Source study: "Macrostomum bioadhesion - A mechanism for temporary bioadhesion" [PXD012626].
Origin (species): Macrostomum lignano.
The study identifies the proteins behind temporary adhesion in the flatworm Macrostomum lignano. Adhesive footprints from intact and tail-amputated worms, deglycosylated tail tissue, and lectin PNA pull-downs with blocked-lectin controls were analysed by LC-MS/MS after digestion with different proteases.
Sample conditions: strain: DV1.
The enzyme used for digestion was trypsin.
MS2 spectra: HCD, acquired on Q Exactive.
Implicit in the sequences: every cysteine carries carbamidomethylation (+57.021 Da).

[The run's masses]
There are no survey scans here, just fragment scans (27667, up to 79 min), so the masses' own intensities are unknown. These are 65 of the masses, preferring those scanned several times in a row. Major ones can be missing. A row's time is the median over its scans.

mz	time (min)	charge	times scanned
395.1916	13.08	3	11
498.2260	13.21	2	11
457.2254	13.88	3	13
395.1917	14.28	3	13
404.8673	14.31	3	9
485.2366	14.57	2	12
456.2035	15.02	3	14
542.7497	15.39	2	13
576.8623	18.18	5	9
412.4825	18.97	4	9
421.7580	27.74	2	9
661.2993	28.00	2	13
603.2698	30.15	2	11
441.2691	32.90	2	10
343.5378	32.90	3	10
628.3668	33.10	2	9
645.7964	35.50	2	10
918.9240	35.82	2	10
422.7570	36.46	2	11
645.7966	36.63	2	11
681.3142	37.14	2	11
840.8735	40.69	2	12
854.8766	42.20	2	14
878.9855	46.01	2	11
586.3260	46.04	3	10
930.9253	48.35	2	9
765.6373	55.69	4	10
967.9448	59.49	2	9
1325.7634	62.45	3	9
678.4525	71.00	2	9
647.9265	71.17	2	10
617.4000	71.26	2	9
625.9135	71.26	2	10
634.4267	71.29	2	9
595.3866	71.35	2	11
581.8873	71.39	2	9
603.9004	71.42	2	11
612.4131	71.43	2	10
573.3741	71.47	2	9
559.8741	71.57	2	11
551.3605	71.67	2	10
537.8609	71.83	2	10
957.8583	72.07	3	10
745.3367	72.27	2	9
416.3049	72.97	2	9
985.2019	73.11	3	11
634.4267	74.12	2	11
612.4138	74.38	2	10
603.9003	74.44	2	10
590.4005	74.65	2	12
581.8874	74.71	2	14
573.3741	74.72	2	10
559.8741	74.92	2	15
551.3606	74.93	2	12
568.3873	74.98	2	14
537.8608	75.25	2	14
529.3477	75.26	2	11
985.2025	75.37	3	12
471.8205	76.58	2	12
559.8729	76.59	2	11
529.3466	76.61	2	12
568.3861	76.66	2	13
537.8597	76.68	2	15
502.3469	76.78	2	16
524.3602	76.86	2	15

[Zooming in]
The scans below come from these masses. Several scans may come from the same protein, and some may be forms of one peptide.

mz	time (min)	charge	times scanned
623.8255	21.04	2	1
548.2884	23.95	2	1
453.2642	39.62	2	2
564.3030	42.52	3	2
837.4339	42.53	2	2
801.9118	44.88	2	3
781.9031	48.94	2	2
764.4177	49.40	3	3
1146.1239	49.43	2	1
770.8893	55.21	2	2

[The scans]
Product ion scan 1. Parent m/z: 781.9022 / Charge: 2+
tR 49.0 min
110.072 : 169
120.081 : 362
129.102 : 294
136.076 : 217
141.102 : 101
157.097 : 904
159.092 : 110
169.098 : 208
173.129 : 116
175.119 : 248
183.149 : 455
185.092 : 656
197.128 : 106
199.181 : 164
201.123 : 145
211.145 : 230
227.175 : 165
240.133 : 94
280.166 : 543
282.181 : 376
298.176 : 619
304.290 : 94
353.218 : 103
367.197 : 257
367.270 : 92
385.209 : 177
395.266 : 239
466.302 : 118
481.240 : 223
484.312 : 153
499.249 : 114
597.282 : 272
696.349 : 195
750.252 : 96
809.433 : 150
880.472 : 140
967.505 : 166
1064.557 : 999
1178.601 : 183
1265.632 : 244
Candidate: SPLSNPSALVSMGFR (very high, 99%)
Peaks accounted for:
110.072 : 169 ?
120.081 : 362 imm. F
129.102 : 294 ?
136.076 : 217 ?
141.102 : 101 ?
157.097 : 904 a(2)
159.092 : 110 ?
169.098 : 208 ?
173.129 : 116 internal LS-CO
175.119 : 248 y(1)
183.149 : 455 internal PL-CO
185.092 : 656 b(2)
197.128 : 106 ?
199.181 : 164 ?
201.123 : 145 internal LS
211.145 : 230 internal PL
227.175 : 165 ?
240.133 : 94 ?
280.166 : 543 b(3)-H2O
282.181 : 376 ?
298.176 : 619 b(3)
304.290 : 94 ?
353.218 : 103 ?
367.197 : 257 b(4)-H2O
367.270 : 92 ?
385.209 : 177 b(4)
395.266 : 239 ?
466.302 : 118 ?
481.240 : 223 b(5)-H2O
484.312 : 153 ?
499.249 : 114 b(5)
597.282 : 272 y(5)
696.349 : 195 y(6)
750.252 : 96 ?
809.433 : 150 y(7)
880.472 : 140 y(8)
967.505 : 166 y(9)
1064.557 : 999 y(10)
1178.601 : 183 y(11)
1265.632 : 244 y(12)

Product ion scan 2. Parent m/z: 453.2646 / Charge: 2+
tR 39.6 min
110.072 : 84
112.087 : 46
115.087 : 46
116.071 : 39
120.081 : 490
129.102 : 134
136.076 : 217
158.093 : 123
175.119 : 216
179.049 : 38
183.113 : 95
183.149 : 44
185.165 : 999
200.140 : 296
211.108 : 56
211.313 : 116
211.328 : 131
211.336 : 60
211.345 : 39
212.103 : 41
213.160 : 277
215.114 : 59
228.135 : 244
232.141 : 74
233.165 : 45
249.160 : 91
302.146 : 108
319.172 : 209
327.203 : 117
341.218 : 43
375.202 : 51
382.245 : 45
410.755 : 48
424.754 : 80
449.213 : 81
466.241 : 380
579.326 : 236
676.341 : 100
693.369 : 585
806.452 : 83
Candidate: VLNLFSGR (very high, 99%)
Peaks accounted for:
110.072 : 84 ?
112.087 : 46 imm. R-NH3
115.087 : 46 ?
116.071 : 39 ?
120.081 : 490 imm. F
129.102 : 134 ?
136.076 : 217 ?
158.093 : 123 y(1)-NH3
175.119 : 216 y(1)
179.049 : 38 ?
183.113 : 95 ?
183.149 : 44 ?
185.165 : 999 a(2)
200.140 : 296 internal LN-CO
211.108 : 56 ?
211.313 : 116 ?
211.328 : 131 ?
211.336 : 60 ?
211.345 : 39 ?
212.103 : 41 ?
213.160 : 277 b(2)
215.114 : 59 y(2)-NH3
228.135 : 244 internal LN
232.141 : 74 y(2)
233.165 : 45 ?
249.160 : 91 ?
302.146 : 108 y(3)-NH3
319.172 : 209 y(3)
327.203 : 117 b(3)
341.218 : 43 internal LNL
375.202 : 51 internal NLF
382.245 : 45 ?
410.755 : 48 ?
424.754 : 80 ?
449.213 : 81 y(4)-NH3
466.241 : 380 y(4)
579.326 : 236 y(5)
676.341 : 100 y(6)-NH3
693.369 : 585 y(6)
806.452 : 83 y(7)

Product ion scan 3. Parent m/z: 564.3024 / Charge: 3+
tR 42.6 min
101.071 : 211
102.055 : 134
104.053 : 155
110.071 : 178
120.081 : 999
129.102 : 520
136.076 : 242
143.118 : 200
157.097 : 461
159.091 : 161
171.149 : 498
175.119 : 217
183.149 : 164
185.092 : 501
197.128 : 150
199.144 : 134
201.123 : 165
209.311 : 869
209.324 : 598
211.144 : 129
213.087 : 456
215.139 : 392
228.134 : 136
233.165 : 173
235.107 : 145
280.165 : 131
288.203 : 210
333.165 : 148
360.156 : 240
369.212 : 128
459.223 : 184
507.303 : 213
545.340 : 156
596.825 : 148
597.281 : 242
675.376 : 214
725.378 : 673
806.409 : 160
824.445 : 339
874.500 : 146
Relative to scan 1, this peptide measures about 128.10 Da heavier. The peaks in common include that scan's b(2). Shifted by that mass: that scan's y(5) to 725.38 (y(6) here), y(6) to 824.45 (y(7) here).
Candidate: SPLSNPSALVSMGFRK (high, 90%)
Peaks accounted for:
101.071 : 211 ?
102.055 : 134 ?
104.053 : 155 imm. M
110.071 : 178 ?
120.081 : 999 imm. F
129.102 : 520 y(1)-H2O
136.076 : 242 ?
143.118 : 200 ?
157.097 : 461 a(2)
159.091 : 161 ?
171.149 : 498 ?
175.119 : 217 ?
183.149 : 164 ?
185.092 : 501 b(2)
197.128 : 150 ?
199.144 : 134 ?
201.123 : 165 ?
209.311 : 869 ?
209.324 : 598 ?
211.144 : 129 ?
213.087 : 456 ?
215.139 : 392 ?
228.134 : 136 ?
233.165 : 173 ?
235.107 : 145 ?
280.165 : 131 b(3)-H2O
288.203 : 210 ?
333.165 : 148 ?
360.156 : 240 ?
369.212 : 128 internal PSAL
459.223 : 184 ?
507.303 : 213 y(4)
545.340 : 156 ?
596.825 : 148 y(11)^2
597.281 : 242 ?
675.376 : 214 ?
725.378 : 673 y(6)
806.409 : 160 ?
824.445 : 339 y(7)
874.500 : 146 ?

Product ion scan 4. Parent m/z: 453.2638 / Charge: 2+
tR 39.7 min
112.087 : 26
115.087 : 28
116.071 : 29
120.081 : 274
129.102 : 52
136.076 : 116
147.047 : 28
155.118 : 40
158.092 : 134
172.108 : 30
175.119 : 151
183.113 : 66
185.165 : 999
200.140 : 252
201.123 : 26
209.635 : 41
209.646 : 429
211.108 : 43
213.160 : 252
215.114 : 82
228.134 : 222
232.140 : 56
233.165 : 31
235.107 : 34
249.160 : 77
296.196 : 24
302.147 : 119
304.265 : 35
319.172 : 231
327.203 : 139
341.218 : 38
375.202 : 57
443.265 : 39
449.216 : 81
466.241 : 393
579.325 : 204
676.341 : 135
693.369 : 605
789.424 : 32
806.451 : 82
Same precursor as scan 2 and at about the same time. Recurring here: that scan's b(3), y(1), y(2), y(3), y(4), y(5), y(6) and y(7).
Candidate: VLNLFSGR (very high, 99%)
Peaks accounted for:
112.087 : 26 imm. R-NH3
115.087 : 28 ?
116.071 : 29 ?
120.081 : 274 imm. F
129.102 : 52 ?
136.076 : 116 ?
147.047 : 28 ?
155.118 : 40 ?
158.092 : 134 y(1)-NH3
172.108 : 30 ?
175.119 : 151 y(1)
183.113 : 66 ?
185.165 : 999 a(2)
200.140 : 252 internal LN-CO
201.123 : 26 ?
209.635 : 41 ?
209.646 : 429 ?
211.108 : 43 ?
213.160 : 252 b(2)
215.114 : 82 y(2)-NH3
228.134 : 222 internal LN
232.140 : 56 y(2)
233.165 : 31 ?
235.107 : 34 internal FS
249.160 : 77 ?
296.196 : 24 ?
302.147 : 119 y(3)-NH3
304.265 : 35 ?
319.172 : 231 y(3)
327.203 : 139 b(3)
341.218 : 38 internal LNL
375.202 : 57 internal NLF
443.265 : 39 ?
449.216 : 81 y(4)-NH3
466.241 : 393 y(4)
579.325 : 204 y(5)
676.341 : 135 y(6)-NH3
693.369 : 605 y(6)
789.424 : 32 y(7)-NH3
806.451 : 82 y(7)

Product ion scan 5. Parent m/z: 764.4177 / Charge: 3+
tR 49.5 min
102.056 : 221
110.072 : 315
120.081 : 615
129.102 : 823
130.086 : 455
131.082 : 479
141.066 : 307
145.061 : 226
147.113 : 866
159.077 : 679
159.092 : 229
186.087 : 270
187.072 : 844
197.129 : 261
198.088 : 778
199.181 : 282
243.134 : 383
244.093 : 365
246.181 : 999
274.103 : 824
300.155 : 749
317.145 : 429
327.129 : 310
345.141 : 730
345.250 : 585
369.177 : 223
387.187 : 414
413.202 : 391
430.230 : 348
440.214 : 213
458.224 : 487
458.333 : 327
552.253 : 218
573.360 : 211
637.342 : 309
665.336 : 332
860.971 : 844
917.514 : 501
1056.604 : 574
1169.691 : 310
Candidate: ASGELLGQTAGHLGQAVQDIVVK (very high, 99%)
Peaks accounted for:
102.056 : 221 imm. E
110.072 : 315 imm. H
120.081 : 615 ?
129.102 : 823 y(1)-H2O
130.086 : 455 y(1)-NH3
131.082 : 479 a(2)
141.066 : 307 b(2)-H2O
145.061 : 226 internal SG
147.113 : 866 y(1)
159.077 : 679 b(2)
159.092 : 229 ?
186.087 : 270 internal GQ
187.072 : 844 internal GE
197.129 : 261 ?
198.088 : 778 b(3)-H2O
199.181 : 282 ?
243.134 : 383 internal EL
244.093 : 365 internal QD
246.181 : 999 y(2)
274.103 : 824 internal SGE
300.155 : 749 internal GEL
317.145 : 429 a(4)
327.129 : 310 b(4)-H2O
345.141 : 730 b(4)
345.250 : 585 y(3)
369.177 : 223 ?
387.187 : 414 internal SGEL
413.202 : 391 ?
430.230 : 348 a(5)
440.214 : 213 b(5)-H2O
458.224 : 487 b(5)
458.333 : 327 y(4)
552.253 : 218 ?
573.360 : 211 y(5)
637.342 : 309 ?
665.336 : 332 ?
860.971 : 844 y(17)^2
917.514 : 501 y(18)^2
1056.604 : 574 y(10)
1169.691 : 310 y(11)

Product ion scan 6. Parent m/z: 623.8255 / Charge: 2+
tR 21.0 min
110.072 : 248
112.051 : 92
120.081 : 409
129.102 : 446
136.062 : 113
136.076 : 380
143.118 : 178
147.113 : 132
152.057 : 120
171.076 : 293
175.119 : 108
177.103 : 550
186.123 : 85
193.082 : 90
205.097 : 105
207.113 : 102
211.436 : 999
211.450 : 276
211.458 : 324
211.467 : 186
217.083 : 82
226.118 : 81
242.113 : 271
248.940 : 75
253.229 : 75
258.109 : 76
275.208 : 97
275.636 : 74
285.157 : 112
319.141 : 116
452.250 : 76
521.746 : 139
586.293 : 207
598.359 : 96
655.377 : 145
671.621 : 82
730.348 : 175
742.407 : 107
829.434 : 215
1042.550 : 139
Candidate: GFGGVSSGPPEKK (very high, 99%)
Peaks accounted for:
110.072 : 248 ?
112.051 : 92 ?
120.081 : 409 imm. F
129.102 : 446 y(1)-H2O
136.062 : 113 ?
136.076 : 380 ?
143.118 : 178 ?
147.113 : 132 y(1)
152.057 : 120 ?
171.076 : 293 ?
175.119 : 108 ?
177.103 : 550 a(2)
186.123 : 85 ?
193.082 : 90 ?
205.097 : 105 b(2)
207.113 : 102 ?
211.436 : 999 ?
211.450 : 276 ?
211.458 : 324 ?
211.467 : 186 ?
217.083 : 82 ?
226.118 : 81 ?
242.113 : 271 internal SGP
248.940 : 75 ?
253.229 : 75 ?
258.109 : 76 ?
275.208 : 97 y(2)
275.636 : 74 ?
285.157 : 112 ?
319.141 : 116 b(4)
452.250 : 76 internal PPEK
521.746 : 139 ?
586.293 : 207 ?
598.359 : 96 y(5)
655.377 : 145 y(6)
671.621 : 82 ?
730.348 : 175 ?
742.407 : 107 y(7)
829.434 : 215 y(8)
1042.550 : 139 y(11)

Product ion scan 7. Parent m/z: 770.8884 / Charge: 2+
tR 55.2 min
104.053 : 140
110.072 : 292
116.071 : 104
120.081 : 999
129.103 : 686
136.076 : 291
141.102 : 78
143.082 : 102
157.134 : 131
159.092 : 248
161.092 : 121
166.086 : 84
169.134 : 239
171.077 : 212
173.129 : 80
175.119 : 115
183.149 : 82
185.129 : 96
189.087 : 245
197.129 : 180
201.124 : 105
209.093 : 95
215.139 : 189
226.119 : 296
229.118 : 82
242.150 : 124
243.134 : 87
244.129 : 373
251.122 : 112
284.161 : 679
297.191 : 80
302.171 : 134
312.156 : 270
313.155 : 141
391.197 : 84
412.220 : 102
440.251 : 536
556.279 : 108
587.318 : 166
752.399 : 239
Candidate: STLAGMVEPVDKFF (high, 90%)
Peaks accounted for:
104.053 : 140 imm. M
110.072 : 292 ?
116.071 : 104 ?
120.081 : 999 imm. F
129.103 : 686 ?
136.076 : 291 ?
141.102 : 78 ?
143.082 : 102 ?
157.134 : 131 ?
159.092 : 248 ?
161.092 : 121 a(2)
166.086 : 84 y(1)
169.134 : 239 ?
171.077 : 212 b(2)-H2O
173.129 : 80 ?
175.119 : 115 ?
183.149 : 82 ?
185.129 : 96 ?
189.087 : 245 b(2)
197.129 : 180 ?
201.124 : 105 ?
209.093 : 95 ?
215.139 : 189 ?
226.119 : 296 ?
229.118 : 82 ?
242.150 : 124 internal LAG
243.134 : 87 ?
244.129 : 373 ?
251.122 : 112 ?
284.161 : 679 b(3)-H2O
297.191 : 80 ?
302.171 : 134 b(3)
312.156 : 270 internal PVD
313.155 : 141 y(2)
391.197 : 84 internal DKF
412.220 : 102 b(5)-H2O
440.251 : 536 internal PVDK
556.279 : 108 y(4)
587.318 : 166 internal PVDKF
752.399 : 239 y(6)

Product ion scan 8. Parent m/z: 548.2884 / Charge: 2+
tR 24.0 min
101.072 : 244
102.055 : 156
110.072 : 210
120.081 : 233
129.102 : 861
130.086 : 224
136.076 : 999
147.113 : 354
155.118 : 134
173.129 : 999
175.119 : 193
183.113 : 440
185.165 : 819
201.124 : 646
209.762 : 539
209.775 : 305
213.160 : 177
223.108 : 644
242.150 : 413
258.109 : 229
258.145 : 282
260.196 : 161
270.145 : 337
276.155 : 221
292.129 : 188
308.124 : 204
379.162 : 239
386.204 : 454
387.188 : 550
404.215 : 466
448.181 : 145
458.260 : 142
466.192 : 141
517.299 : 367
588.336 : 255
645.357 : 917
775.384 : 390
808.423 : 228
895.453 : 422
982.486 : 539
Candidate: ISSYGAIQEK (very high, 99%)
Peaks accounted for:
101.072 : 244 imm. Q
102.055 : 156 imm. E
110.072 : 210 ?
120.081 : 233 ?
129.102 : 861 y(1)-H2O
130.086 : 224 y(1)-NH3
136.076 : 999 imm. Y
147.113 : 354 y(1)
155.118 : 134 ?
173.129 : 999 a(2)
175.119 : 193 ?
183.113 : 440 b(2)-H2O
185.165 : 819 ?
201.124 : 646 b(2)
209.762 : 539 ?
209.775 : 305 ?
213.160 : 177 ?
223.108 : 644 ?
242.150 : 413 internal IQ
258.109 : 229 internal QE
258.145 : 282 y(2)-H2O
260.196 : 161 ?
270.145 : 337 b(3)-H2O
276.155 : 221 y(2)
292.129 : 188 internal YGA
308.124 : 204 internal SYG
379.162 : 239 internal SYGA
386.204 : 454 y(3)-H2O
387.188 : 550 y(3)-NH3
404.215 : 466 y(3)
448.181 : 145 ?
458.260 : 142 ?
466.192 : 141 ?
517.299 : 367 y(4)
588.336 : 255 y(5)
645.357 : 917 y(6)
775.384 : 390 ?
808.423 : 228 y(7)
895.453 : 422 y(8)
982.486 : 539 y(9)

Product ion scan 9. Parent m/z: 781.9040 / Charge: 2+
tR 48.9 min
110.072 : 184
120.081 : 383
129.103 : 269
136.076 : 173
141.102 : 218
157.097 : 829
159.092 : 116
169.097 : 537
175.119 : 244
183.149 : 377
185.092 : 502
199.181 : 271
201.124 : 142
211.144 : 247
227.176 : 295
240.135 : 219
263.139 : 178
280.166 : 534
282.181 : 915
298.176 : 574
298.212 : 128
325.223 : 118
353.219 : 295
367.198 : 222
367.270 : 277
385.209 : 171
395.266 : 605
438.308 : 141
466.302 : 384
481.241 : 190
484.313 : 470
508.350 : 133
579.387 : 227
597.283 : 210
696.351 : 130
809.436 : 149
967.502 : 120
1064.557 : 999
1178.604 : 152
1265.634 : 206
The same precursor as scan 1 and at about the same time. The peaks in common include that scan's y(1), y(5), y(6), y(7), y(9), y(10), y(11) and y(12).
Candidate: SPLSNPSALVSMGFR (very high, 99%)
Peaks accounted for:
110.072 : 184 ?
120.081 : 383 imm. F
129.103 : 269 ?
136.076 : 173 ?
141.102 : 218 ?
157.097 : 829 a(2)
159.092 : 116 ?
169.097 : 537 ?
175.119 : 244 y(1)
183.149 : 377 internal PL-CO
185.092 : 502 b(2)
199.181 : 271 ?
201.124 : 142 internal LS
211.144 : 247 internal PL
227.176 : 295 ?
240.135 : 219 ?
263.139 : 178 ?
280.166 : 534 b(3)-H2O
282.181 : 915 ?
298.176 : 574 b(3)
298.212 : 128 ?
325.223 : 118 ?
353.219 : 295 ?
367.198 : 222 b(4)-H2O
367.270 : 277 ?
385.209 : 171 b(4)
395.266 : 605 ?
438.308 : 141 ?
466.302 : 384 ?
481.241 : 190 b(5)-H2O
484.313 : 470 ?
508.350 : 133 ?
579.387 : 227 ?
597.283 : 210 y(5)
696.351 : 130 y(6)
809.436 : 149 y(7)
967.502 : 120 y(9)
1064.557 : 999 y(10)
1178.604 : 152 y(11)
1265.634 : 206 y(12)

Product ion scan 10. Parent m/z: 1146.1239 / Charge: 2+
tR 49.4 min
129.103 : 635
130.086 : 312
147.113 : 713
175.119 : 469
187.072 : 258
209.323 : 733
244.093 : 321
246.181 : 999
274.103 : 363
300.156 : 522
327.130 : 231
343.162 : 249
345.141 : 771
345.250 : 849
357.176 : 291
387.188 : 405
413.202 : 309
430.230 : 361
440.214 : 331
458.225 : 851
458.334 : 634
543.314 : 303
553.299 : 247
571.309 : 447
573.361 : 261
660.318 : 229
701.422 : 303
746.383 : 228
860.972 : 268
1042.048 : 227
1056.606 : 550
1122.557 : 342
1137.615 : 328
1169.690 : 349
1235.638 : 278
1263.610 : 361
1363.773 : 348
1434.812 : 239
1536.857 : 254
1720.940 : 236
Same neutral mass as scan 5, at another charge and at about the same time. The peaks in common include that scan's y(1), y(2), y(3), y(4), y(5), y(10), y(11) and y(17)^2.
Candidate: ASGELLGQTAGHLGQAVQDIVVK (very high, 99%)
Peaks accounted for:
129.103 : 635 y(1)-H2O
130.086 : 312 y(1)-NH3
147.113 : 713 y(1)
175.119 : 469 ?
187.072 : 258 internal GE
209.323 : 733 ?
244.093 : 321 internal QD
246.181 : 999 y(2)
274.103 : 363 internal SGE
300.156 : 522 internal GEL
327.130 : 231 b(4)-H2O
343.162 : 249 internal VQD
345.141 : 771 b(4)
345.250 : 849 y(3)
357.176 : 291 internal QDI
387.188 : 405 internal SGEL
413.202 : 309 ?
430.230 : 361 a(5)
440.214 : 331 b(5)-H2O
458.225 : 851 b(5)
458.334 : 634 y(4)
543.314 : 303 a(6)
553.299 : 247 b(6)-H2O
571.309 : 447 b(6)
573.361 : 261 y(5)
660.318 : 229 ?
701.422 : 303 y(6)
746.383 : 228 b(16)^2
860.972 : 268 y(17)^2
1042.048 : 227 ?
1056.606 : 550 y(10)
1122.557 : 342 b(12)
1137.615 : 328 parent-NH3^2
1169.690 : 349 y(11)
1235.638 : 278 b(13)
1263.610 : 361 ?
1363.773 : 348 y(13)
1434.812 : 239 y(14)
1536.857 : 254 ?
1720.940 : 236 y(17)

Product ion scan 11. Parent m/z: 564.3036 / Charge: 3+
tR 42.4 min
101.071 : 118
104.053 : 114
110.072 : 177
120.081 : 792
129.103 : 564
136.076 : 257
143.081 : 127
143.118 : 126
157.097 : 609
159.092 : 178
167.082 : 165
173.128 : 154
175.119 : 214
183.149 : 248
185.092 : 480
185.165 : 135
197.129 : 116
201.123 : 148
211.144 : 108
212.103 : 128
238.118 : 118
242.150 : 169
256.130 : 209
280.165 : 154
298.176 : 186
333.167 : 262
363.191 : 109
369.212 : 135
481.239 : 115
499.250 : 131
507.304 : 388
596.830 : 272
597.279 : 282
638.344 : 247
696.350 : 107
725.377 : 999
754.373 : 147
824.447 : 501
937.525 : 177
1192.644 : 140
The same precursor as scan 3 and at about the same time. Shared peaks include scan 3's b(2), y(4), y(6), y(7) and y(11)^2.
Candidate: SPLSNPSALVSMGFRK (very high, 98%)
Peaks accounted for:
101.071 : 118 ?
104.053 : 114 imm. M
110.072 : 177 ?
120.081 : 792 imm. F
129.103 : 564 y(1)-H2O
136.076 : 257 ?
143.081 : 127 ?
143.118 : 126 ?
157.097 : 609 a(2)
159.092 : 178 ?
167.082 : 165 b(2)-H2O
173.128 : 154 internal LS-CO
175.119 : 214 ?
183.149 : 248 internal PL-CO
185.092 : 480 b(2)
185.165 : 135 ?
197.129 : 116 ?
201.123 : 148 internal LS
211.144 : 108 internal PL
212.103 : 128 internal NP
238.118 : 118 internal PSA-H2O
242.150 : 169 ?
256.130 : 209 internal PSA
280.165 : 154 b(3)-H2O
298.176 : 186 b(3)
333.167 : 262 ?
363.191 : 109 y(6)^2
369.212 : 135 internal PSAL
481.239 : 115 b(5)-H2O
499.250 : 131 b(5)
507.304 : 388 y(4)
596.830 : 272 y(11)^2
597.279 : 282 ?
638.344 : 247 y(5)
696.350 : 107 ?
725.377 : 999 y(6)
754.373 : 147 b(8)
824.447 : 501 y(7)
937.525 : 177 y(8)
1192.644 : 140 y(11)

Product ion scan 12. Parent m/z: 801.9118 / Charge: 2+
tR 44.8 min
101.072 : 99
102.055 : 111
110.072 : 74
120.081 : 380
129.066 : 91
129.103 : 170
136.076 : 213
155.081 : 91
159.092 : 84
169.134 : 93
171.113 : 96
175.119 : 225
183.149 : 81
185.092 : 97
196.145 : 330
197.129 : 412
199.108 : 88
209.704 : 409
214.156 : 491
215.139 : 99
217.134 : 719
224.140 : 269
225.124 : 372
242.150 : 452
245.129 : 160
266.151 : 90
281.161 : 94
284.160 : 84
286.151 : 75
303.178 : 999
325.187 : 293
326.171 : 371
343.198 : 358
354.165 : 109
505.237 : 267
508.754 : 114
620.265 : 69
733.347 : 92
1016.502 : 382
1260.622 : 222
Candidate: QLTPFPSVLDSDQR (very high, 99%)
Peaks accounted for:
101.072 : 99 a(1)
102.055 : 111 ?
110.072 : 74 ?
120.081 : 380 imm. F
129.066 : 91 ?
129.103 : 170 ?
136.076 : 213 ?
155.081 : 91 ?
159.092 : 84 ?
169.134 : 93 ?
171.113 : 96 internal TP-CO
175.119 : 225 y(1)
183.149 : 81 ?
185.092 : 97 internal PS
196.145 : 330 ?
197.129 : 412 internal LT-H2O
199.108 : 88 internal TP
209.704 : 409 ?
214.156 : 491 a(2)
215.139 : 99 internal LT
217.134 : 719 internal PF-CO
224.140 : 269 b(2)-H2O
225.124 : 372 b(2)-NH3
242.150 : 452 b(2)
245.129 : 160 internal PF
266.151 : 90 internal PSV-H2O
281.161 : 94 ?
284.160 : 84 internal PSV
286.151 : 75 y(2)-NH3
303.178 : 999 y(2)
325.187 : 293 b(3)-H2O
326.171 : 371 b(3)-NH3
343.198 : 358 b(3)
354.165 : 109 ?
505.237 : 267 y(4)
508.754 : 114 y(9)^2
620.265 : 69 y(5)
733.347 : 92 y(6)
1016.502 : 382 y(9)
1260.622 : 222 y(11)

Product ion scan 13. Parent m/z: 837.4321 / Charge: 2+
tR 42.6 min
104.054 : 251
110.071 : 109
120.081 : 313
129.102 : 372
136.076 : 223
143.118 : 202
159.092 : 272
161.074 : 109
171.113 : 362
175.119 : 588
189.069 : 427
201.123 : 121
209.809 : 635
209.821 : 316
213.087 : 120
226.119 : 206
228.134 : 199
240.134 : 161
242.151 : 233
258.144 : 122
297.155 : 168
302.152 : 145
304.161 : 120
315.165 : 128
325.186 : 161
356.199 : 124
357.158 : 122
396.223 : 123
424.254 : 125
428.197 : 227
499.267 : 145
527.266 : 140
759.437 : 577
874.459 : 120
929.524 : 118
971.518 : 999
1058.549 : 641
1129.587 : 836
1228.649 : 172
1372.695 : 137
Candidate: MGLGSVASPDTGALLER (very high, 99%)
Peaks accounted for:
104.054 : 251 imm. M
110.071 : 109 ?
120.081 : 313 ?
129.102 : 372 ?
136.076 : 223 ?
143.118 : 202 internal GL-CO
159.092 : 272 ?
161.074 : 109 a(2)
171.113 : 362 internal GL
175.119 : 588 y(1)
189.069 : 427 b(2)
201.123 : 121 ?
209.809 : 635 ?
209.821 : 316 ?
213.087 : 120 internal PD
226.119 : 206 ?
228.134 : 199 internal GLG
240.134 : 161 internal LGS-H2O
242.151 : 233 internal GAL
258.144 : 122 internal LGS
297.155 : 168 ?
302.152 : 145 b(3)
304.161 : 120 y(2)
315.165 : 128 internal GLGS
325.186 : 161 ?
356.199 : 124 ?
357.158 : 122 ?
396.223 : 123 ?
424.254 : 125 ?
428.197 : 227 b(5)-H2O
499.267 : 145 ?
527.266 : 140 b(6)-H2O
759.437 : 577 y(7)
874.459 : 120 y(8)
929.524 : 118 ?
971.518 : 999 y(9)
1058.549 : 641 y(10)
1129.587 : 836 y(11)
1228.649 : 172 y(12)
1372.695 : 137 y(14)

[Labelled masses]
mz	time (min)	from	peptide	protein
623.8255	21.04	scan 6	GFGGVSSGPPEKK	Very long-chain specific acyl-CoA dehydrogenase, mitochondrial (A0A1I8FXE1)
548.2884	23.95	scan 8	ISSYGAIQEK	Very long-chain specific acyl-CoA dehydrogenase, mitochondrial (A0A1I8FXE1)
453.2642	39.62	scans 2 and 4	VLNLFSGR	Very long-chain specific acyl-CoA dehydrogenase, mitochondrial (A0A1I8FXE1)
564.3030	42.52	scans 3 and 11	SPLSNPSALVSMGFRK	Very long-chain specific acyl-CoA dehydrogenase, mitochondrial (A0A1I8FXE1)
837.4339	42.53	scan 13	MGLGSVASPDTGALLER	Very long-chain specific acyl-CoA dehydrogenase, mitochondrial (A0A1I8FXE1)
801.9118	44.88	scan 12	QLTPFPSVLDSDQR	Very long-chain specific acyl-CoA dehydrogenase, mitochondrial (A0A1I8FXE1)
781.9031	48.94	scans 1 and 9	SPLSNPSALVSMGFR	Very long-chain specific acyl-CoA dehydrogenase, mitochondrial (A0A1I8FXE1)
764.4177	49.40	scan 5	ASGELLGQTAGHLGQAVQDIVVK	Very long-chain specific acyl-CoA dehydrogenase, mitochondrial (A0A1I8FXE1)
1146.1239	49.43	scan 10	ASGELLGQTAGHLGQAVQDIVVK	Very long-chain specific acyl-CoA dehydrogenase, mitochondrial (A0A1I8FXE1)
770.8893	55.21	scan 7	STLAGMVEPVDKFF	Very long-chain specific acyl-CoA dehydrogenase, mitochondrial (A0A1I8FXE1)

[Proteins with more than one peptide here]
- Scans 1, 2, 3, 4, 5, 6, 7, 8, 9, 10, 11, 12 and 13: 9 peptides of Very long-chain specific acyl-CoA dehydrogenase, mitochondrial (A0A1I8FXE1). These scans cover residues 53-60, 65-92, 266-278, 352-361, 469-501 and 508-530 of its 631 residues.